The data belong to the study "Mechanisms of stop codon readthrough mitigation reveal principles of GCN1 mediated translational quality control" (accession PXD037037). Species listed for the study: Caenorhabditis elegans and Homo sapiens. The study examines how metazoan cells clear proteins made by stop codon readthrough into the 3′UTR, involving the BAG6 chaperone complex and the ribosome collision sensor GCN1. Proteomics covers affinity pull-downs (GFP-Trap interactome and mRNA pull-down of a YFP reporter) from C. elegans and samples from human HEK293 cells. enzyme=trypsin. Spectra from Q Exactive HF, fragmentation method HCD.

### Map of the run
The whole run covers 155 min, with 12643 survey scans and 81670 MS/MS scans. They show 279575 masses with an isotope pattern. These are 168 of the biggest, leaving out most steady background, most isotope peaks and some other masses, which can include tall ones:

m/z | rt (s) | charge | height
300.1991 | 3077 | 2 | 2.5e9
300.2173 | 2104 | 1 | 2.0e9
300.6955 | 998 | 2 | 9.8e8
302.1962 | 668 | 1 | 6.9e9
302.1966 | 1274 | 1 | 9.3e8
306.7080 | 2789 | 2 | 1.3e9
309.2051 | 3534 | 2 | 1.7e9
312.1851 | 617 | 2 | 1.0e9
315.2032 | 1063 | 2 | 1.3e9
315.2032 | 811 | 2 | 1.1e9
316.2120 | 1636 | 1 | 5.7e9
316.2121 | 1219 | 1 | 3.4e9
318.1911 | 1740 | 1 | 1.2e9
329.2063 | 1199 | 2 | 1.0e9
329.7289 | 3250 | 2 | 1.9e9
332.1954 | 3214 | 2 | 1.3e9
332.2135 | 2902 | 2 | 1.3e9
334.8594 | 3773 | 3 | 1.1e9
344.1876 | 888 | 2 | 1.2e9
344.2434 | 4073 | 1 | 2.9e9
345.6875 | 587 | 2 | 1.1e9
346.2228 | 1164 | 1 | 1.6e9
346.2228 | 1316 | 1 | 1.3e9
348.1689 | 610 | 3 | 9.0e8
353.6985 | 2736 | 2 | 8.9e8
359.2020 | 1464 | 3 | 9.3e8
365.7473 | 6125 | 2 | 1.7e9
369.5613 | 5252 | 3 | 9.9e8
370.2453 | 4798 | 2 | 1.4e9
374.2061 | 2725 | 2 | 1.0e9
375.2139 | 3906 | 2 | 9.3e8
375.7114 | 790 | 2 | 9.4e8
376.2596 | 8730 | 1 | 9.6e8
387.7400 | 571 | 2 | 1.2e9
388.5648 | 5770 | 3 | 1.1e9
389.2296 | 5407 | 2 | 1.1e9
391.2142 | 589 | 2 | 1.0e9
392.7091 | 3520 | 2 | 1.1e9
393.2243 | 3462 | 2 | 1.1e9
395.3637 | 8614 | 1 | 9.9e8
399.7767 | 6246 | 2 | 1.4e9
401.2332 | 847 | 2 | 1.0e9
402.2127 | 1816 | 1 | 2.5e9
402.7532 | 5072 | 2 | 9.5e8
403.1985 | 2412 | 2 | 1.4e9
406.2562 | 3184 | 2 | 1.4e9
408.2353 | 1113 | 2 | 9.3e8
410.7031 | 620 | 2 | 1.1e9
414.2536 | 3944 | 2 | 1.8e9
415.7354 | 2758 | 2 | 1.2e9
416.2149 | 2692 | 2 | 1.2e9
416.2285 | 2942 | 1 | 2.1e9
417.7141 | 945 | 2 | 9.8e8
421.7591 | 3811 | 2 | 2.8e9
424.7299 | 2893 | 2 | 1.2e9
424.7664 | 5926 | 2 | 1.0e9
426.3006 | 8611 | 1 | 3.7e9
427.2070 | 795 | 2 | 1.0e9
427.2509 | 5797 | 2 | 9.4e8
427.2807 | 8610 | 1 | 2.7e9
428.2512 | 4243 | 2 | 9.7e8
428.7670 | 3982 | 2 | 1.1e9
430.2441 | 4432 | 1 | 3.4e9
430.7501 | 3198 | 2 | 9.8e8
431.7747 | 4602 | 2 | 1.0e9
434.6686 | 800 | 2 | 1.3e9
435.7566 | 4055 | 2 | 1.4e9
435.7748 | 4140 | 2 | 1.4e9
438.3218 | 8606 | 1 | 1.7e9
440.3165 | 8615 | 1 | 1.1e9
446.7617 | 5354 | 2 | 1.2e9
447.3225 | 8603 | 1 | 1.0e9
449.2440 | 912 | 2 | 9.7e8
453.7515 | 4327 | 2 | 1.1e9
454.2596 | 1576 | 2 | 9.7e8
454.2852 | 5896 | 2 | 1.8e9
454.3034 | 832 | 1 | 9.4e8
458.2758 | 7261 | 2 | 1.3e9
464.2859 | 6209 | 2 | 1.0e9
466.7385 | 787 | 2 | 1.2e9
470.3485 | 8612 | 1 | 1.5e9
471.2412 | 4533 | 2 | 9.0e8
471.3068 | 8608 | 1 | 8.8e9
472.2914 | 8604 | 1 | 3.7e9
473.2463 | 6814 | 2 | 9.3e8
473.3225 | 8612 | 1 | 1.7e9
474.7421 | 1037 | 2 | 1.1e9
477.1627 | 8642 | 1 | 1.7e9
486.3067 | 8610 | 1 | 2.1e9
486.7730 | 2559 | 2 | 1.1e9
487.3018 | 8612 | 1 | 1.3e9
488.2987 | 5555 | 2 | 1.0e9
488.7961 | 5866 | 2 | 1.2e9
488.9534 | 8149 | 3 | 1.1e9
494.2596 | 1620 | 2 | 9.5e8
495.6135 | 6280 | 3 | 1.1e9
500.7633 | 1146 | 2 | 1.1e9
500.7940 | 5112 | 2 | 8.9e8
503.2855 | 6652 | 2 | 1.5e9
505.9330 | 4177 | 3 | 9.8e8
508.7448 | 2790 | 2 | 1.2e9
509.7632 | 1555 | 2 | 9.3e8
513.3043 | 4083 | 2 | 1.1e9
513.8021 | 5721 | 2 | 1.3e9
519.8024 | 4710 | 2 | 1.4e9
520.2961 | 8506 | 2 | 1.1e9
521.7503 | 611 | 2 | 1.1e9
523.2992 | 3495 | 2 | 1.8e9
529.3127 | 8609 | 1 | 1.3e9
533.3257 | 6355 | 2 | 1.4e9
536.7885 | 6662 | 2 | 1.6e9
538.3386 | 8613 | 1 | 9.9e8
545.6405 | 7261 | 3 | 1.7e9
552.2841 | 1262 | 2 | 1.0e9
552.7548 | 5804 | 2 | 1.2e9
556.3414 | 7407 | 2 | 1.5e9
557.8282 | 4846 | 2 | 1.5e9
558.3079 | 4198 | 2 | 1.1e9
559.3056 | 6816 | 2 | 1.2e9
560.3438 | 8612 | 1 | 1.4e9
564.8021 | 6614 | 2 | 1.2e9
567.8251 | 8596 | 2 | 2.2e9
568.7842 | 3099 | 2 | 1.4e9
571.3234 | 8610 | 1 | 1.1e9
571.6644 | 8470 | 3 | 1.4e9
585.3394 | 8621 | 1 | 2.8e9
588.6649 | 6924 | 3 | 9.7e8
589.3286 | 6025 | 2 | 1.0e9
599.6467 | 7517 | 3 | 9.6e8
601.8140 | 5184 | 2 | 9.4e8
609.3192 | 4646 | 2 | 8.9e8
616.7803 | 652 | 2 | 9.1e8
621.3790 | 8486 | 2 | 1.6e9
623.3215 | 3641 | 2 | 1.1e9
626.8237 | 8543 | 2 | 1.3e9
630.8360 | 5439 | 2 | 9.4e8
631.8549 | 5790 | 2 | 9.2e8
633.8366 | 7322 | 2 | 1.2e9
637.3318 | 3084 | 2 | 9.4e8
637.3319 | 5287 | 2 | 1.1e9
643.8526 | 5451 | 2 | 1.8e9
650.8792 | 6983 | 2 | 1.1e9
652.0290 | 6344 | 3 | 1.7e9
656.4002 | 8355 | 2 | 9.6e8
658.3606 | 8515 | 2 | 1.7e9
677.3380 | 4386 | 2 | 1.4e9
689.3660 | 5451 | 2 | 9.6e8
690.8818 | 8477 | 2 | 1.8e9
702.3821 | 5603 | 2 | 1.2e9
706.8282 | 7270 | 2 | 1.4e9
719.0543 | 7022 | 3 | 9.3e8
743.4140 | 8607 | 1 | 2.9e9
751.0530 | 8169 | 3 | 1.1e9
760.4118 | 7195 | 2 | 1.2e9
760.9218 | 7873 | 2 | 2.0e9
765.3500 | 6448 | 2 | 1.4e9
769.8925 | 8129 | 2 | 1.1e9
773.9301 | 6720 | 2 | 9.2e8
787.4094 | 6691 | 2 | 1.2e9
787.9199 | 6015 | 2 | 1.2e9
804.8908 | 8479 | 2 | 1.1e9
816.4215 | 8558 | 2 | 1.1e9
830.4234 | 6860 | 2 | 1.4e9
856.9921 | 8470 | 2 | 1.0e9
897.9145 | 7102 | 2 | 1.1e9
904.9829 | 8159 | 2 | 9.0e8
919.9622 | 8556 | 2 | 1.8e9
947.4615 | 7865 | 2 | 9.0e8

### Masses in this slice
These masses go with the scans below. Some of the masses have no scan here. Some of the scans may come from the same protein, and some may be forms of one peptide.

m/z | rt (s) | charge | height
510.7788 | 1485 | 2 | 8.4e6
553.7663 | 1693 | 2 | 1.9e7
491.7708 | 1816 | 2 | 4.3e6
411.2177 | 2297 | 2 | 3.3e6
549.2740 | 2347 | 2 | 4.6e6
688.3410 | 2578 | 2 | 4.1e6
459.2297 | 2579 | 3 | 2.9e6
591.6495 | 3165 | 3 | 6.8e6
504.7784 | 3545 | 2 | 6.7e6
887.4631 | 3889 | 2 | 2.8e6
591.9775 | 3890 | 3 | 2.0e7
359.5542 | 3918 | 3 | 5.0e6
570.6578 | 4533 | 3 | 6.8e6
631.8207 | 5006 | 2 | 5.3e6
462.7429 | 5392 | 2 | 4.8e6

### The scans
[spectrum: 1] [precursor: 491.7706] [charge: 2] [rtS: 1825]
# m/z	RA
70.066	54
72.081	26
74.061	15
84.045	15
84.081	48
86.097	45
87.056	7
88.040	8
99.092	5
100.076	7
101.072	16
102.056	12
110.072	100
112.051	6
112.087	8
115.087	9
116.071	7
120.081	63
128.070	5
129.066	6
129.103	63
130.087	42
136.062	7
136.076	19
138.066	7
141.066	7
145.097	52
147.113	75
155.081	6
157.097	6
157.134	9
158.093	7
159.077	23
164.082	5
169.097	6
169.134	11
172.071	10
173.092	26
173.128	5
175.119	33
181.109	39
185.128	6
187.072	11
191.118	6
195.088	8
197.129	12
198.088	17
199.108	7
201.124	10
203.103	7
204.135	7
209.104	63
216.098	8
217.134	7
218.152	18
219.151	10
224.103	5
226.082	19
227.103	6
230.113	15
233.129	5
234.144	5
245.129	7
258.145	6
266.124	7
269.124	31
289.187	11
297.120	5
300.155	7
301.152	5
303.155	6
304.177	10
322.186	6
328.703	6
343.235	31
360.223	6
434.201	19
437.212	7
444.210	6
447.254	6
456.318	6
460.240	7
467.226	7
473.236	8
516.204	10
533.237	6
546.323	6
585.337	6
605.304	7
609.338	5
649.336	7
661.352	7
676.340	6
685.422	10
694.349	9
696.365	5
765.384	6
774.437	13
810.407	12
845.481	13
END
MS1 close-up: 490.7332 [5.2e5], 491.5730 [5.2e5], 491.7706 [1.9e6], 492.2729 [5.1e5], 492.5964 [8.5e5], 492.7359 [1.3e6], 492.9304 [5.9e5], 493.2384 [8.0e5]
Best candidate: HAIDVSAAAK (confidence 99%)
Peak annotations: Imm-V (72.08), Imm-K-NH3 (84.08), Imm-L/I (86.10), Imm-D (88.04), Imm-H (110.07), y1-H2O (129.10), y1-NH3 (130.09), y1 (147.11), a2 (181.11), y2-NH3 (201.12), b2 (209.10), y2 (218.15), int(SAA) (230.11), int(VSA) (258.15), y3 (289.19), int(AID) (300.16), int(SAAA) (301.15), b6-H2O++ (303.16), b3-H2O (304.18), b3 (322.19), y4 (360.22), b4 (437.21), y5 (447.25), y6 (546.32), b6-H2O (605.30), y7 (661.35), b7-H2O (676.34), b7 (694.35), b8 (765.38), y8 (774.44), y9 (845.48)

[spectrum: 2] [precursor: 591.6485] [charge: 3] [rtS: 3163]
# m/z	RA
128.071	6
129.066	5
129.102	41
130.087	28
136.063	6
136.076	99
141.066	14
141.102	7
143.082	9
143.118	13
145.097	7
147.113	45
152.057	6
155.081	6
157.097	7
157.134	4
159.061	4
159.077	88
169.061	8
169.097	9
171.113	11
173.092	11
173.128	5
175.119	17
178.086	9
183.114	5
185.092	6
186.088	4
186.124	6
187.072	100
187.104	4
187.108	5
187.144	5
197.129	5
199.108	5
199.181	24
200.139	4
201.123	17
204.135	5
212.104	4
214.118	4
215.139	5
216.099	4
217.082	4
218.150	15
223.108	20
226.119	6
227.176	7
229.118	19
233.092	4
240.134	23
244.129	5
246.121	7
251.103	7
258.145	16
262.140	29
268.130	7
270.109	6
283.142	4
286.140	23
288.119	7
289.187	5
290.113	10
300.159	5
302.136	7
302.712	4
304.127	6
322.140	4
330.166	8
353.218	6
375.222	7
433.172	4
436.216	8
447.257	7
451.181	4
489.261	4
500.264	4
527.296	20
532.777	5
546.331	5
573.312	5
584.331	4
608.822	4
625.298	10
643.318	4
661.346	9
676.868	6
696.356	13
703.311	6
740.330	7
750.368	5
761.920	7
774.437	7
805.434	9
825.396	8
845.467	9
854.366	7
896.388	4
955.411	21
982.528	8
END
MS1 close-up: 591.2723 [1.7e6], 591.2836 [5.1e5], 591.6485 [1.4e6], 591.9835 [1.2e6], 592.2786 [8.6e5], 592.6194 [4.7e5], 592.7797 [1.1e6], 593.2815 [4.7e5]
Compared with scan 1, the neutral mass is about 790.40 Da heavier. The peaks in common include that scan's y1, y2, y3, y5, y7, y8 and y9.
Best candidate: YSGLANK(cam)HAIDVSAAAK (confidence 85%); or something unlisted (confidence 15%)
Peak annotations: y1-H2O (129.10), y1-NH3 (130.09), Imm-Y (136.08), y3++ (145.10), y1 (147.11), y2-H2O (200.14), y2-NH3 (201.12), int(AAA) (214.12), y2 (218.15), a2 (223.11), b2-H2O (233.09), int(SGL-H2O) (240.13), b2 (251.10), int(SGL) (258.15), y3 (289.19), b3-H2O (290.11), int(DVS) (302.14), y5 (447.26), y11++ (584.33), y7 (661.35), y13++ (676.87), y15++ (761.92), y8 (774.44), y16++ (805.43), y9 (845.47), y10 (982.53)

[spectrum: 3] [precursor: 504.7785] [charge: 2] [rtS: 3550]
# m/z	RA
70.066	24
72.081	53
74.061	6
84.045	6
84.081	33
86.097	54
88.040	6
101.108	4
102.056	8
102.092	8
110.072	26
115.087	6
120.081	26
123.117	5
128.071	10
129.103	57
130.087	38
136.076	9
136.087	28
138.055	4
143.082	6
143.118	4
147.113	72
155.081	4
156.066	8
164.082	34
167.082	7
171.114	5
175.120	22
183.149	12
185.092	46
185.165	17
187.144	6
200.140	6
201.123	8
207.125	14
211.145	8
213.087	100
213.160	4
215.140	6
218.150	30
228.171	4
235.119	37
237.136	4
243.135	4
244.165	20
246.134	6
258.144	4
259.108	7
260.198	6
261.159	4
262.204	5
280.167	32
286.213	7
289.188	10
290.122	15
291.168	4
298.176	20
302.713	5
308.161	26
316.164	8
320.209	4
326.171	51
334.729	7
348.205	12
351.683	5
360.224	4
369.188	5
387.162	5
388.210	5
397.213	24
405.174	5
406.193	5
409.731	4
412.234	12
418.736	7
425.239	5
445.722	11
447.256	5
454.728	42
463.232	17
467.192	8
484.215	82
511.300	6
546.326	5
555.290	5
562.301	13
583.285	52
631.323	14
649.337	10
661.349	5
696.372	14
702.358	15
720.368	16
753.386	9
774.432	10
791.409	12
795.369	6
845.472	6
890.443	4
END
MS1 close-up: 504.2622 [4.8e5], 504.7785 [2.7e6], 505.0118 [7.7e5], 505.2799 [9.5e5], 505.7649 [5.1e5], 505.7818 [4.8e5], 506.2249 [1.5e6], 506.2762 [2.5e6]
Compared with scan 1, the neutral mass is about 26.02 Da heavier. Recurring here: scan 1's y2, y3, y4, y5, y6, y7, y8 and y9. Shifted by that mass: that scan's b2 to 235.12, b3 to 348.21, b4 to 463.23, b7 to 720.37, b8 to 791.41.
Best candidate: (+26)-HAIDVSAAAK (confidence 85%); or something unlisted (confidence 15%)
Peak annotations: Imm-V (72.08), Imm-K-NH3 (84.08), Imm-L/I (86.10), Imm-D (88.04), Imm-K (101.11), Imm-H (110.07), y1-H2O (129.10), y1-NH3 (130.09), a1 (136.09), y1 (147.11), b1 (164.08), y2-H2O (200.14), y2-NH3 (201.12), a2 (207.13), y2 (218.15), b2 (235.12), int(VSA) (258.14), y3 (289.19), b6-H2O++ (316.16), a3 (320.21), b3 (348.21), b7-H2O++ (351.68), y4 (360.22), y5 (447.26), b4 (463.23), y6 (546.33), b5 (562.30), b6-H2O (631.32), b6 (649.34), y7 (661.35), b7-H2O (702.36), b7 (720.37), y8 (774.43), b8 (791.41), y9 (845.47)

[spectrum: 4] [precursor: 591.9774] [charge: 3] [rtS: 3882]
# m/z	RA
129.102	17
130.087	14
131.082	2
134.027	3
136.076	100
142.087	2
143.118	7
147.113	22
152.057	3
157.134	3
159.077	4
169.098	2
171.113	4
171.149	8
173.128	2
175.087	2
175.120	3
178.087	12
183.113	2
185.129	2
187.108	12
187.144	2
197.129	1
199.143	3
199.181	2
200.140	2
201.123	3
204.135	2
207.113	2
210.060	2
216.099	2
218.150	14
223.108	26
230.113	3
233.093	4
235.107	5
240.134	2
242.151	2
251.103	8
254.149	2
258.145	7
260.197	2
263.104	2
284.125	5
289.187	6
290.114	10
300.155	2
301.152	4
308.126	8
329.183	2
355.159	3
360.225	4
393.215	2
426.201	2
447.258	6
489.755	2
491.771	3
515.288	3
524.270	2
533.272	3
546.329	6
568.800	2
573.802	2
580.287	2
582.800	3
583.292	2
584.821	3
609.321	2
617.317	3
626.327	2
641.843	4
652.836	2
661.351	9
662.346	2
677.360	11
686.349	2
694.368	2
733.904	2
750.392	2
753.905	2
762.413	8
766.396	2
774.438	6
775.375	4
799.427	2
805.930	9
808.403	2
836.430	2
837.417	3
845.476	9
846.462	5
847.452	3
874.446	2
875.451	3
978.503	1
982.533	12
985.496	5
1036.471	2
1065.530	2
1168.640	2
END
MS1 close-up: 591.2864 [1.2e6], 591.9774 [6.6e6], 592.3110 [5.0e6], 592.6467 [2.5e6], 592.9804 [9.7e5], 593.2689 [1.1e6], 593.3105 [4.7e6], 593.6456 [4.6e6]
Compared with scan 2, the neutral mass is about 0.99 Da heavier. The peaks in common include scan 2's y1, y2, y3, y5, y7, y8, y9 and y10. Shifted by that mass, divided by the ion's charge: scan 2's y11++ to 584.82, y13++ to 677.36, y15++ to 762.41, y16++ to 805.93.
Best candidate: YSGLANK(cm)HAIDVSAAAK (confidence 75%); or something unlisted (confidence 25%)
Peak annotations: y1-H2O (129.10), y1-NH3 (130.09), int(SA-CO) (131.08), Imm-Y (136.08), int(GL-CO) (143.12), y1 (147.11), int(LA-CO) (157.13), int(SA) (159.08), int(VS-H2O) (169.10), int(GL) (171.11), int(LA) (185.13), int(VS) (187.11), y2-H2O (200.14), y2-NH3 (201.12), y2 (218.15), a2 (223.11), int(SAA) (230.11), b2-H2O (233.09), int(SGL-H2O) (240.13), int(GLA) (242.15), b2 (251.10), int(SGL) (258.15), y3 (289.19), b3-H2O (290.11), int(AID) (300.16), int(NK(cm)) (301.15), b3 (308.13), int(SGLA) (329.18), y4 (360.23), y5 (447.26), y10++ (491.77), y6 (546.33), y11++ (584.82), y12++ (641.84), y7 (661.35), y13++ (677.36), y14++ (733.90), y15-NH3++ (753.91), y15++ (762.41), y8 (774.44), y16++ (805.93), y9 (845.48), y10 (982.53), y11 (1168.64)

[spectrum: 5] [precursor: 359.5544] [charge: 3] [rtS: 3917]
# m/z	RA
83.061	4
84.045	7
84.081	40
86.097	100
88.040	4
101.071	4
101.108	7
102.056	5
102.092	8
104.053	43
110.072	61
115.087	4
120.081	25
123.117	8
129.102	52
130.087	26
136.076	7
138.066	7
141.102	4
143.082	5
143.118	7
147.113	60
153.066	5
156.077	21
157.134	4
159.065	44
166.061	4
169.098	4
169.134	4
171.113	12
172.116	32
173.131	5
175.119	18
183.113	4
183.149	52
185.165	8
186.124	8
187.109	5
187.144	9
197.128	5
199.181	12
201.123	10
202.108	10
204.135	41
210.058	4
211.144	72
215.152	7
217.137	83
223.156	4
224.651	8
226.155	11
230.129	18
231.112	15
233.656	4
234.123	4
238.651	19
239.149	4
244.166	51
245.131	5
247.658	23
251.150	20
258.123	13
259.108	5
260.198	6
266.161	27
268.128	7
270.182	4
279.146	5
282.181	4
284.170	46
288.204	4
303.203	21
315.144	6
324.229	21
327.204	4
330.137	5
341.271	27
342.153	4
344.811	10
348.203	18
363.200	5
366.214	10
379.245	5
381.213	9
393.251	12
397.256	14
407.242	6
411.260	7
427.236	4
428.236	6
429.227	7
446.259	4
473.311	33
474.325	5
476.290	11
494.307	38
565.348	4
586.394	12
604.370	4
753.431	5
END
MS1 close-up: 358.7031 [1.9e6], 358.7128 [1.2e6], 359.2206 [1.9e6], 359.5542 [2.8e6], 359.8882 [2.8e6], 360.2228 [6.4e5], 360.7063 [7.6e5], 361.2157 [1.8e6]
Best candidate: PLISTAPLHK (confidence 99%)
Peak annotations: Imm-K-NH3 (84.08), Imm-L/I (86.10), Imm-K (101.11), Imm-H (110.07), y1-H2O (129.10), y1-NH3 (130.09), y1 (147.11), a2 (183.15), b2 (211.14), y4-NH3++ (239.15), y4++ (247.66), y2-H2O (266.16), int(APL) (282.18), y2 (284.17), b3 (324.23), y9+++ (327.20), int(PLH) (348.20), y3-H2O (379.25), b4-H2O (393.25), y3 (397.26), b4 (411.26), y4 (494.31), y5 (565.35), y7 (753.43)

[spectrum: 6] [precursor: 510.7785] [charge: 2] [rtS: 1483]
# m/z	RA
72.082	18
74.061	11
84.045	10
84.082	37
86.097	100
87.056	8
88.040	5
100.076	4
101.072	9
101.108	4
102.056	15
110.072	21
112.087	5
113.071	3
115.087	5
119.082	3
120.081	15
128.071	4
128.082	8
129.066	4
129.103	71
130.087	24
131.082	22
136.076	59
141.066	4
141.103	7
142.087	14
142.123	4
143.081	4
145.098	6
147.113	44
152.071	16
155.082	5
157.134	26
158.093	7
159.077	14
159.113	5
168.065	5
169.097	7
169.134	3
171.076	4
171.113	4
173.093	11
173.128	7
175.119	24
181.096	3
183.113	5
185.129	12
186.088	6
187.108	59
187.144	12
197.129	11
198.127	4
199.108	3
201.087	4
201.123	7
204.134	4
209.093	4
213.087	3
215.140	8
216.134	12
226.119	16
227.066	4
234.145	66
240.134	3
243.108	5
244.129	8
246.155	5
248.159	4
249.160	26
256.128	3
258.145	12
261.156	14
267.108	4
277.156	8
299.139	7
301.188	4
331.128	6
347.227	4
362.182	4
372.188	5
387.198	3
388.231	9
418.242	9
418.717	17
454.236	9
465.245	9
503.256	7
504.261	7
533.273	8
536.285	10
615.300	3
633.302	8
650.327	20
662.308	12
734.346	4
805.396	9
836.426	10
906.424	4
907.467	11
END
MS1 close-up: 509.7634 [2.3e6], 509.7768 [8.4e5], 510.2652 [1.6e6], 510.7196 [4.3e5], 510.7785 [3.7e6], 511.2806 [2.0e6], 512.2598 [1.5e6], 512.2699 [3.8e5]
Best candidate: LAK(cm)NAGFNK (confidence 75%); or something unlisted (confidence 25%)
Peak annotations: Imm-K-NH3 (84.08), Imm-L/I (86.10), Imm-N (87.06), Imm-K (101.11), Imm-F (120.08), y1-H2O (129.10), y1-NH3 (130.09), y1 (147.11), a2 (157.13), b2 (185.13), int(NAG) (243.11), y2-NH3 (244.13), y2 (261.16), b7-NH3++ (372.19), y7++ (418.72), y8++ (454.24), y4 (465.25), y5 (536.29), y6-NH3 (633.30), y6 (650.33), y7 (836.43), y8 (907.47)

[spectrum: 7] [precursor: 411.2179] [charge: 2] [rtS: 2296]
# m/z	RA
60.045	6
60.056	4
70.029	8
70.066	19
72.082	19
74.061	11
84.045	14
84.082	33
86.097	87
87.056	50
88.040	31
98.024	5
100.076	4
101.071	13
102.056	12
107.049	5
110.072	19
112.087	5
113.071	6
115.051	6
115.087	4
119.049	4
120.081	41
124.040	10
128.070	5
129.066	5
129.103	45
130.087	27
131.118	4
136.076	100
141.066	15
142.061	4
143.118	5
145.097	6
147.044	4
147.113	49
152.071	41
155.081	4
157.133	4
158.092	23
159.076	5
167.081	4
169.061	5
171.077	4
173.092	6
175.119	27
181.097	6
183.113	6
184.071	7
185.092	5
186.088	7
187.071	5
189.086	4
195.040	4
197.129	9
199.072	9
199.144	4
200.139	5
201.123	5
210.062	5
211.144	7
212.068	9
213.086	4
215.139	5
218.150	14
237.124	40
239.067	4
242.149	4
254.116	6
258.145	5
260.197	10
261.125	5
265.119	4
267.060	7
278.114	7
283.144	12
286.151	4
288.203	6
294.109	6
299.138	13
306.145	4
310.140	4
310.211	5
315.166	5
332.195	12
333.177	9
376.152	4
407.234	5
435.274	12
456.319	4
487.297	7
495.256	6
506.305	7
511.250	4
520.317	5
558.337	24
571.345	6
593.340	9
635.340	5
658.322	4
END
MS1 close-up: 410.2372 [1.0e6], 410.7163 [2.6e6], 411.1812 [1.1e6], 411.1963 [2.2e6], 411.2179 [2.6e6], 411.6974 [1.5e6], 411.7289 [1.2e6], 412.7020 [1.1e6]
Best candidate: NNSAFLR (confidence 85%); or NADLM(ox)IK isolated at M+1 (confidence 5%)
Another sequence also explains some of the peaks.
Peak annotations, taking the likeliest candidate: Imm-S (60.05), Imm-L/I (86.10), a1 (87.06), Imm-R-NH3 (112.09), Imm-F (120.08), y1-NH3 (158.09), y1 (175.12), b2-NH3 (212.07), y2 (288.20), int(SAF) (306.15), int(AFL) (332.20), y3 (435.27), y4 (506.31), y5 (593.34)

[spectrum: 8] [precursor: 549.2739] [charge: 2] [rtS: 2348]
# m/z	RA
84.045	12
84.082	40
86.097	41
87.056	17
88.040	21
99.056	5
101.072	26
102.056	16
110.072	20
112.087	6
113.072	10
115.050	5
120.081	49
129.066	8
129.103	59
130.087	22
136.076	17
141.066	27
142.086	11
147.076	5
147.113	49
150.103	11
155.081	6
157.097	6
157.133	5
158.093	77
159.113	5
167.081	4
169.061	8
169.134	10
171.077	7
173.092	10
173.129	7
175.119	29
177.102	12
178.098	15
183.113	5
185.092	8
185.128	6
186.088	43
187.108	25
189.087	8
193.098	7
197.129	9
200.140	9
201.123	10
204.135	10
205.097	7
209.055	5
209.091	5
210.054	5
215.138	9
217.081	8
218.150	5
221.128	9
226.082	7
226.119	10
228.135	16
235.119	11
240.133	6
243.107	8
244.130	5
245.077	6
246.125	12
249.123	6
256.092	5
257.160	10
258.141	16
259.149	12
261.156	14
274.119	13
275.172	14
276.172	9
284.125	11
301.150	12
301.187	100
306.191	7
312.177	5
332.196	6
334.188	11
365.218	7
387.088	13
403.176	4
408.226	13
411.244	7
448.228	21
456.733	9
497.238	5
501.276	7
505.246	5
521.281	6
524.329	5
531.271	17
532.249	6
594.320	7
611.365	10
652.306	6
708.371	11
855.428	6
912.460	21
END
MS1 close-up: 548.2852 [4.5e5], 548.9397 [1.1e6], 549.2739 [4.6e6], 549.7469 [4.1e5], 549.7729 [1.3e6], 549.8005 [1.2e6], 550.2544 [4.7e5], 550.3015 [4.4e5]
Best candidate: NAGFNK(cm)FNK (confidence 75%); or something unlisted (confidence 25%)
Peak annotations: Imm-K-NH3 (84.08), a1 (87.06), Imm-F (120.08), y1-H2O (129.10), y1-NH3 (130.09), y1 (147.11), a2 (158.09), b2-NH3 (169.06), b2 (186.09), b3-NH3 (226.08), b3 (243.11), y2-NH3 (244.13), y2 (261.16), y3 (408.23), y7-NH3++ (448.23), y7++ (456.73), y4 (594.32), y5 (708.37), y6 (855.43), y7 (912.46)

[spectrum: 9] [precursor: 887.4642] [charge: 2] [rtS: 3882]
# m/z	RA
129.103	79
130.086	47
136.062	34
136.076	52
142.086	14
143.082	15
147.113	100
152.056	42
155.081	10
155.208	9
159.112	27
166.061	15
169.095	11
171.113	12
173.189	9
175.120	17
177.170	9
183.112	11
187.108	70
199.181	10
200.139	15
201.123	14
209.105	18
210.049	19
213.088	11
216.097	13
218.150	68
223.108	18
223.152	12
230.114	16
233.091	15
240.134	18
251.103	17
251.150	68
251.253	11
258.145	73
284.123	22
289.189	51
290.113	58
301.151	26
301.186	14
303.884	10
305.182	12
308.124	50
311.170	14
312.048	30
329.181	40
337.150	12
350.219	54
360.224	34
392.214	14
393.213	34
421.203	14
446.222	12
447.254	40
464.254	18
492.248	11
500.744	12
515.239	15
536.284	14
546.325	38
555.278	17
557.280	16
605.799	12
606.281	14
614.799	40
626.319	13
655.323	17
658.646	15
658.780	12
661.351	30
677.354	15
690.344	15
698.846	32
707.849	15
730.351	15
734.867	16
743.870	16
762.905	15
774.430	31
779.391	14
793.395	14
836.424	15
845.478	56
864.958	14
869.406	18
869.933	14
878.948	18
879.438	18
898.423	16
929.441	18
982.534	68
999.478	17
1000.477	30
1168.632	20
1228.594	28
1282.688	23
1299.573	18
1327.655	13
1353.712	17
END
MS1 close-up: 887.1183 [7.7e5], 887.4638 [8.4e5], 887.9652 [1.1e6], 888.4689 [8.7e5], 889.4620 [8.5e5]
Relative to scan 2, this peptide measures about 0.99 Da heavier. Recurring here: that scan's y1, y2, y3, y5, y7, y8, y9 and y10. Moved by the same mass, divided by the ion's charge: that scan's y13++ to 677.35.
Best candidate: YSGLANK(cm)HAIDVSAAAK (confidence 75%); or something unlisted (confidence 25%)
Peak annotations: y1-H2O (129.10), y1-NH3 (130.09), Imm-Y (136.08), int(AA) (143.08), y1 (147.11), int(VS-CO) (159.11), int(GL) (171.11), int(VS) (187.11), y2-H2O (200.14), y2-NH3 (201.12), int(HA) (209.11), y2 (218.15), a2 (223.11), int(SAA) (230.11), b2-H2O (233.09), int(SGL-H2O) (240.13), b2 (251.10), int(SGL) (258.15), y3 (289.19), b3-H2O (290.11), int(NK(cm)) (301.15), b3 (308.12), int(SGLA) (329.18), y4 (360.22), a4 (393.21), b4 (421.20), y5 (447.25), b5 (492.25), b9++ (500.74), y6 (546.33), b10++ (557.28), b11-H2O++ (605.80), b6 (606.28), b11++ (614.80), b12-H2O++ (655.32), y7 (661.35), y13++ (677.35), b13-H2O++ (698.85), b13++ (707.85), b14-NH3++ (734.87), y8 (774.43), y9 (845.48), precursor-NH3++ (878.95), b8 (929.44), y10 (982.53), b9 (1000.48), y11 (1168.63), b11 (1228.59), y12 (1282.69), b12 (1327.66), y13 (1353.71)

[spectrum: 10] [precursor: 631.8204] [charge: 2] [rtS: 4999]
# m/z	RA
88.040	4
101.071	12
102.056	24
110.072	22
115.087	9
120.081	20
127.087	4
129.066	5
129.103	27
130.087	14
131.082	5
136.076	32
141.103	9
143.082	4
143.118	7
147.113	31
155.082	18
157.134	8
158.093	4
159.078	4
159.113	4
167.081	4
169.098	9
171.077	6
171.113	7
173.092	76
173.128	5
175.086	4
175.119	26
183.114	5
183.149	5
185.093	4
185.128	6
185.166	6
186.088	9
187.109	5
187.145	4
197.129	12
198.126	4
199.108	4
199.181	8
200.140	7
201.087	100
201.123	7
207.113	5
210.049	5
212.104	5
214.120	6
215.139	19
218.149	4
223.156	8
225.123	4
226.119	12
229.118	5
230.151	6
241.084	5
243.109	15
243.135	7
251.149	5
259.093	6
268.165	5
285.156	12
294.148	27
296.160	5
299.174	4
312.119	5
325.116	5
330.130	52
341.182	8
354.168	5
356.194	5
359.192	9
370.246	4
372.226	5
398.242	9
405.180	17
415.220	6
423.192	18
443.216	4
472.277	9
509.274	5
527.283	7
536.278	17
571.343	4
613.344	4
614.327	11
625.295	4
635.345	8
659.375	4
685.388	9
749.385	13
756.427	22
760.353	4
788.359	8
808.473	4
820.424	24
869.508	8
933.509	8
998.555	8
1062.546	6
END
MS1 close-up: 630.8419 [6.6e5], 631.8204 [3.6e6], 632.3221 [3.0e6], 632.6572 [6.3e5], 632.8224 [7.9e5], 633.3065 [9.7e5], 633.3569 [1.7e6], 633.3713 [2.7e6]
Best candidate: AEEIANVIEM(ox)K (confidence 99%)
Peak annotations: Imm-E (102.06), y1-H2O (129.10), y1-NH3 (130.09), y1 (147.11), a2 (173.09), b2 (201.09), y2-CH4SO (230.15), int(ANV) (285.16), y2 (294.15), int(IAN) (299.17), b3-H2O (312.12), b3 (330.13), y3-CH4SO (359.19), int(IANV) (398.24), y3-H2O (405.18), a4 (415.22), y3 (423.19), b4 (443.22), y4-CH4SO (472.28), y4 (536.28), y5-CH4SO (571.34), y5 (635.35), y6-CH4SO (685.39), y6 (749.39), y7-CH4SO (756.43), y7 (820.42), y8-CH4SO (869.51), y8 (933.51), y9-CH4SO (998.56), y9 (1062.55)

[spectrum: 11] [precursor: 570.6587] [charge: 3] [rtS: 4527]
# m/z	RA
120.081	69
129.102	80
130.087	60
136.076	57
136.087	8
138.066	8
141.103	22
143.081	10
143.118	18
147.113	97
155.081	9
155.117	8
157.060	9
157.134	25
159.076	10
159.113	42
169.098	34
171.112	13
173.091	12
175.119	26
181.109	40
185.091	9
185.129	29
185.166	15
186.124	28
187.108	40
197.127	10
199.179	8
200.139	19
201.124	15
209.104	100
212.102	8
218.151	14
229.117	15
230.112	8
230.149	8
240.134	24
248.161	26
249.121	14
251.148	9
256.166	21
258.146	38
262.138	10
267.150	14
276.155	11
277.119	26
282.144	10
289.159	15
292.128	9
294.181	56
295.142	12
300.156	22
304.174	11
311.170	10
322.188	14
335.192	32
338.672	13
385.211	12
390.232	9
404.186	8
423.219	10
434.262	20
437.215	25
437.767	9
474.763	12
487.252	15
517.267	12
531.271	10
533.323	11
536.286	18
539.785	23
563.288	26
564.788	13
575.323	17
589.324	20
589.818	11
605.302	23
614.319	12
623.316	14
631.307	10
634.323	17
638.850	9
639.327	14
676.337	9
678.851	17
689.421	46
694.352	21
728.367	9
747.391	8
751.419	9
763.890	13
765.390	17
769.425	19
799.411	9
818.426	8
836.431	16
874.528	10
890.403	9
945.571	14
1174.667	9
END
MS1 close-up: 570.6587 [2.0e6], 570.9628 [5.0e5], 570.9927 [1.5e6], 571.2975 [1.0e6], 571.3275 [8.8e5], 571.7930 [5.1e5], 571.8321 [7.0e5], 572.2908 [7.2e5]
Against scan 1, this peptide measures about 727.43 Da heavier. Shared peaks include scan 1's b2, b3, b4, b7, b8 and y1. Moved by the same mass: that scan's y2 to 945.57 (y9 here), y5 to 1174.67 (y12 here).
Best candidate: HAIDVSAAAK(cam)GVVVSTK (confidence 90%)
Peak annotations: y1-H2O (129.10), y1-NH3 (130.09), y1 (147.11), a2 (181.11), b2 (209.10), int(SAA-H2O) (212.10), int(SAA) (230.11), y2-H2O (230.15), int(VSA-H2O) (240.13), y2 (248.16), int(GVV) (256.17), int(VSA) (258.15), int(AID) (300.16), b3-H2O (304.17), b3 (322.19), y3 (335.19), b7-H2O++ (338.67), y4 (434.26), b4 (437.22), y8++ (437.77), b11-NH3++ (531.27), y5 (533.32), b5 (536.29), b11++ (539.79), b12++ (589.32), b6-H2O (605.30), b6 (623.32), b13++ (638.85), b7-H2O (676.34), y7 (689.42), b7 (694.35), b8 (765.39), b9-H2O (818.43), b9 (836.43), y8 (874.53), y9 (945.57), y12 (1174.67)

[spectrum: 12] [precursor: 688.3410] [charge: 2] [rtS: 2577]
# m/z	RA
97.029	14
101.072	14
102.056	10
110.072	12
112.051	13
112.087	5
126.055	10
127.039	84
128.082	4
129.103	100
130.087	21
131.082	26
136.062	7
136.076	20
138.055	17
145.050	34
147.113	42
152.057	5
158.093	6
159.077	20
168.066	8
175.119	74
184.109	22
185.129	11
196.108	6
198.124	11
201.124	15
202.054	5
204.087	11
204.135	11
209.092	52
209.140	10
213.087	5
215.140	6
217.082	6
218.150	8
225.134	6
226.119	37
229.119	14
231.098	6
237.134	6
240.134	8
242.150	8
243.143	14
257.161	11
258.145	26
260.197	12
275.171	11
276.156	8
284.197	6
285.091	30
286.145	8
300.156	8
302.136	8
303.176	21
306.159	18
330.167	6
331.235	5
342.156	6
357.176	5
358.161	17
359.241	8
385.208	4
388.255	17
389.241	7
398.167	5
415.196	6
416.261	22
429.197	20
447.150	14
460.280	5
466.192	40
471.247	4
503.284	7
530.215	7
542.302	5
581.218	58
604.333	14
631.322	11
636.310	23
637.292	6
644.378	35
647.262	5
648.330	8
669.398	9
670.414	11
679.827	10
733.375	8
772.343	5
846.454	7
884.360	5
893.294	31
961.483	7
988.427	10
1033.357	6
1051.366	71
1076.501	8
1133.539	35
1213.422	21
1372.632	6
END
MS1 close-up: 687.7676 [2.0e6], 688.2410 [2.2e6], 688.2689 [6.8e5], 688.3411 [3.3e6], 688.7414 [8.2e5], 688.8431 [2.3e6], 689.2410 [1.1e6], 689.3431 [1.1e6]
Best candidate: NKGDDLETDLQK (confidence 99%)
Peak annotations: Imm-Q (101.07), Imm-E (102.06), y1-H2O (129.10), y1-NH3 (130.09), y1 (147.11), b2-H2O (225.13), b2-NH3 (226.12), b2 (243.14), y2-H2O (257.16), y2-NH3 (258.15), y2 (275.17), y3 (388.26), b4-NH3 (398.17), b4 (415.20), y4 (503.28), b5 (530.22), y5 (604.33), y11++ (631.32), precursor-NH3++ (679.83), y6 (733.38), b7 (772.34), y7 (846.45), y8 (961.48), b9 (988.43), y9 (1076.50), y10 (1133.54)

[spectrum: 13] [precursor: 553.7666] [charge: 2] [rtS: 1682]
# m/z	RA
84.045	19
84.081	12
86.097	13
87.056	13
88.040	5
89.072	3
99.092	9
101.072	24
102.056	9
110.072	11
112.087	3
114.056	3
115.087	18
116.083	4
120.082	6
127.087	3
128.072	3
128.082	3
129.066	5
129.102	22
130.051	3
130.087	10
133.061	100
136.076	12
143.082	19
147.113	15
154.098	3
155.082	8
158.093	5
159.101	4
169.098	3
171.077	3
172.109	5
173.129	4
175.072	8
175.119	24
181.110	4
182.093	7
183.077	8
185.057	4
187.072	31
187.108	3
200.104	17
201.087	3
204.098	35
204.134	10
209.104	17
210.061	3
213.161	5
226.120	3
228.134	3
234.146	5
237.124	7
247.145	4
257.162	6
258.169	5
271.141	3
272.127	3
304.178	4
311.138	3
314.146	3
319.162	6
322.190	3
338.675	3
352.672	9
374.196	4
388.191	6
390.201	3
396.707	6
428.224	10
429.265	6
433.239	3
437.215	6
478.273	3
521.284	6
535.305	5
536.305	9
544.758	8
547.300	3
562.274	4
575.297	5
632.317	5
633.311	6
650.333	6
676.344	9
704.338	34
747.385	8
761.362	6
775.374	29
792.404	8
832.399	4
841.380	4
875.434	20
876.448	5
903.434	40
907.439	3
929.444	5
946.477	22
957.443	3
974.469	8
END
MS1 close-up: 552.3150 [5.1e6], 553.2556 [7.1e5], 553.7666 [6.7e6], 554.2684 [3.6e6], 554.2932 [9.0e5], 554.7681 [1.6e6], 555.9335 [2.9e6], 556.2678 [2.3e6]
Best candidate: QAEQEAFQR (confidence 90%)
Peak annotations: Imm-E-H2O (84.05), a1 (101.07), Imm-E (102.06), Imm-R-NH3 (112.09), Imm-F (120.08), y1-NH3 (158.09), a2 (172.11), y1 (175.12), b2-H2O (182.09), b2-NH3 (183.08), b2 (200.10), b3-H2O (311.14), y4 (521.28), precursor-H2O++ (544.76), y5-H2O (632.32), y5 (650.33), y6-NH3 (761.36)

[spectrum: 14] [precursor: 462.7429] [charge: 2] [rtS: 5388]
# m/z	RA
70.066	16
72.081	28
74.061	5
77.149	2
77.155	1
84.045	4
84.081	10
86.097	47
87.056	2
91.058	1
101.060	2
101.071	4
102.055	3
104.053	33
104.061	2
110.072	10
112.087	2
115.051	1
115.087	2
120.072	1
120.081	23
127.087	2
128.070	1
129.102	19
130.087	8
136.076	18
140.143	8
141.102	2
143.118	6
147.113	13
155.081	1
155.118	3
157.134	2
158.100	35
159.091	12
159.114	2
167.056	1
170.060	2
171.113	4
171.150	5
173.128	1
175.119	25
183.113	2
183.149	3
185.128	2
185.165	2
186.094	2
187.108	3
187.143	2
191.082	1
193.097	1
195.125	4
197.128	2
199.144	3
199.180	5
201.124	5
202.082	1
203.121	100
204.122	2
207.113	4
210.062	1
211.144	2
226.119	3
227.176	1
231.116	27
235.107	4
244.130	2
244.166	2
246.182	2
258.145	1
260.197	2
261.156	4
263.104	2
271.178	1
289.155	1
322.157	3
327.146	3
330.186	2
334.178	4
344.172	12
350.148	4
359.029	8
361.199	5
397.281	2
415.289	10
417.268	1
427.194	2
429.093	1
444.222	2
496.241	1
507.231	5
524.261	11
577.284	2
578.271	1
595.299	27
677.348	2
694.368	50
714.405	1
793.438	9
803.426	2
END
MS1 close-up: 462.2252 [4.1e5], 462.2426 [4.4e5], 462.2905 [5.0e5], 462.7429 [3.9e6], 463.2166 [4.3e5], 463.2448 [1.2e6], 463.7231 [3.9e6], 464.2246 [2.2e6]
Best candidate: MVVAYWR (confidence 99%)
Peak annotations: Imm-V (72.08), Imm-M (104.05), Imm-R-NH3 (112.09), Imm-Y (136.08), int(VA-CO) (143.12), Imm-W (159.09), int(VA) (171.11), int(VV-CO) (171.15), y1 (175.12), int(VV) (199.14), a2 (203.12), int(AY-CO) (207.11), b2 (231.12), int(AY) (235.11), int(YW-CO) (322.16), b3 (330.19), int(VAY) (334.18), y2-NH3 (344.17), int(YW) (350.15), y2 (361.20), y3-NH3 (507.23), y3 (524.26), y4-NH3 (578.27), y4 (595.30), y5 (694.37), y6 (793.44)

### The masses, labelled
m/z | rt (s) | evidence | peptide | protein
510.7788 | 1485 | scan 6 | LAK(cm)NAGFNK (uncertain) | rpl-28, if the peptide is right
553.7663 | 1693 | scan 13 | QAEQEAFQR | sco-1
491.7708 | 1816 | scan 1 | HAIDVSAAAK | rpl-28
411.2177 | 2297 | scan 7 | NNSAFLR | rpl-28
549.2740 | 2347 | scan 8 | NAGFNK(cm)FNK (uncertain) | rpl-28, if the peptide is right
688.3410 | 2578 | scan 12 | NKGDDLETDLQK | sco-1
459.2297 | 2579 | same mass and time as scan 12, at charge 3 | NKGDDLETDLQK | sco-1
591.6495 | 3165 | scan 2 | YSGLANK(cam)HAIDVSAAAK | rpl-28
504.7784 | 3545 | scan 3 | (+26)-HAIDVSAAAK | rpl-28
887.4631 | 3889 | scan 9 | YSGLANK(cm)HAIDVSAAAK (uncertain) | rpl-28, if the peptide is right
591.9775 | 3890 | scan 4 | YSGLANK(cm)HAIDVSAAAK (uncertain) | rpl-28, if the peptide is right
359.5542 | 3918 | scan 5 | PLISTAPLHK | haly-1
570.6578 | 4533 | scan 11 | HAIDVSAAAK(cam)GVVVSTK | rpl-28
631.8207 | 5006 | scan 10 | AEEIANVIEM(ox)K | sco-1
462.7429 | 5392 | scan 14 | MVVAYWR | cchl-1

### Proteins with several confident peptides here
- Scans 1, 2, 3, 7 and 11: 4 peptides of Large ribosomal subunit protein eL28 (rpl-28, Q21930). These scans cover residues 12-18 and 42-65 of its 126 residues. Scans 4, 6, 8 and 9 may belong here too.
- Scans 10, 12 and 13: 3 peptides of Thioredoxin domain-containing protein (sco-1, Q17557). These scans cover residues 34-45, 82-90 and 286-296 of its 312 residues.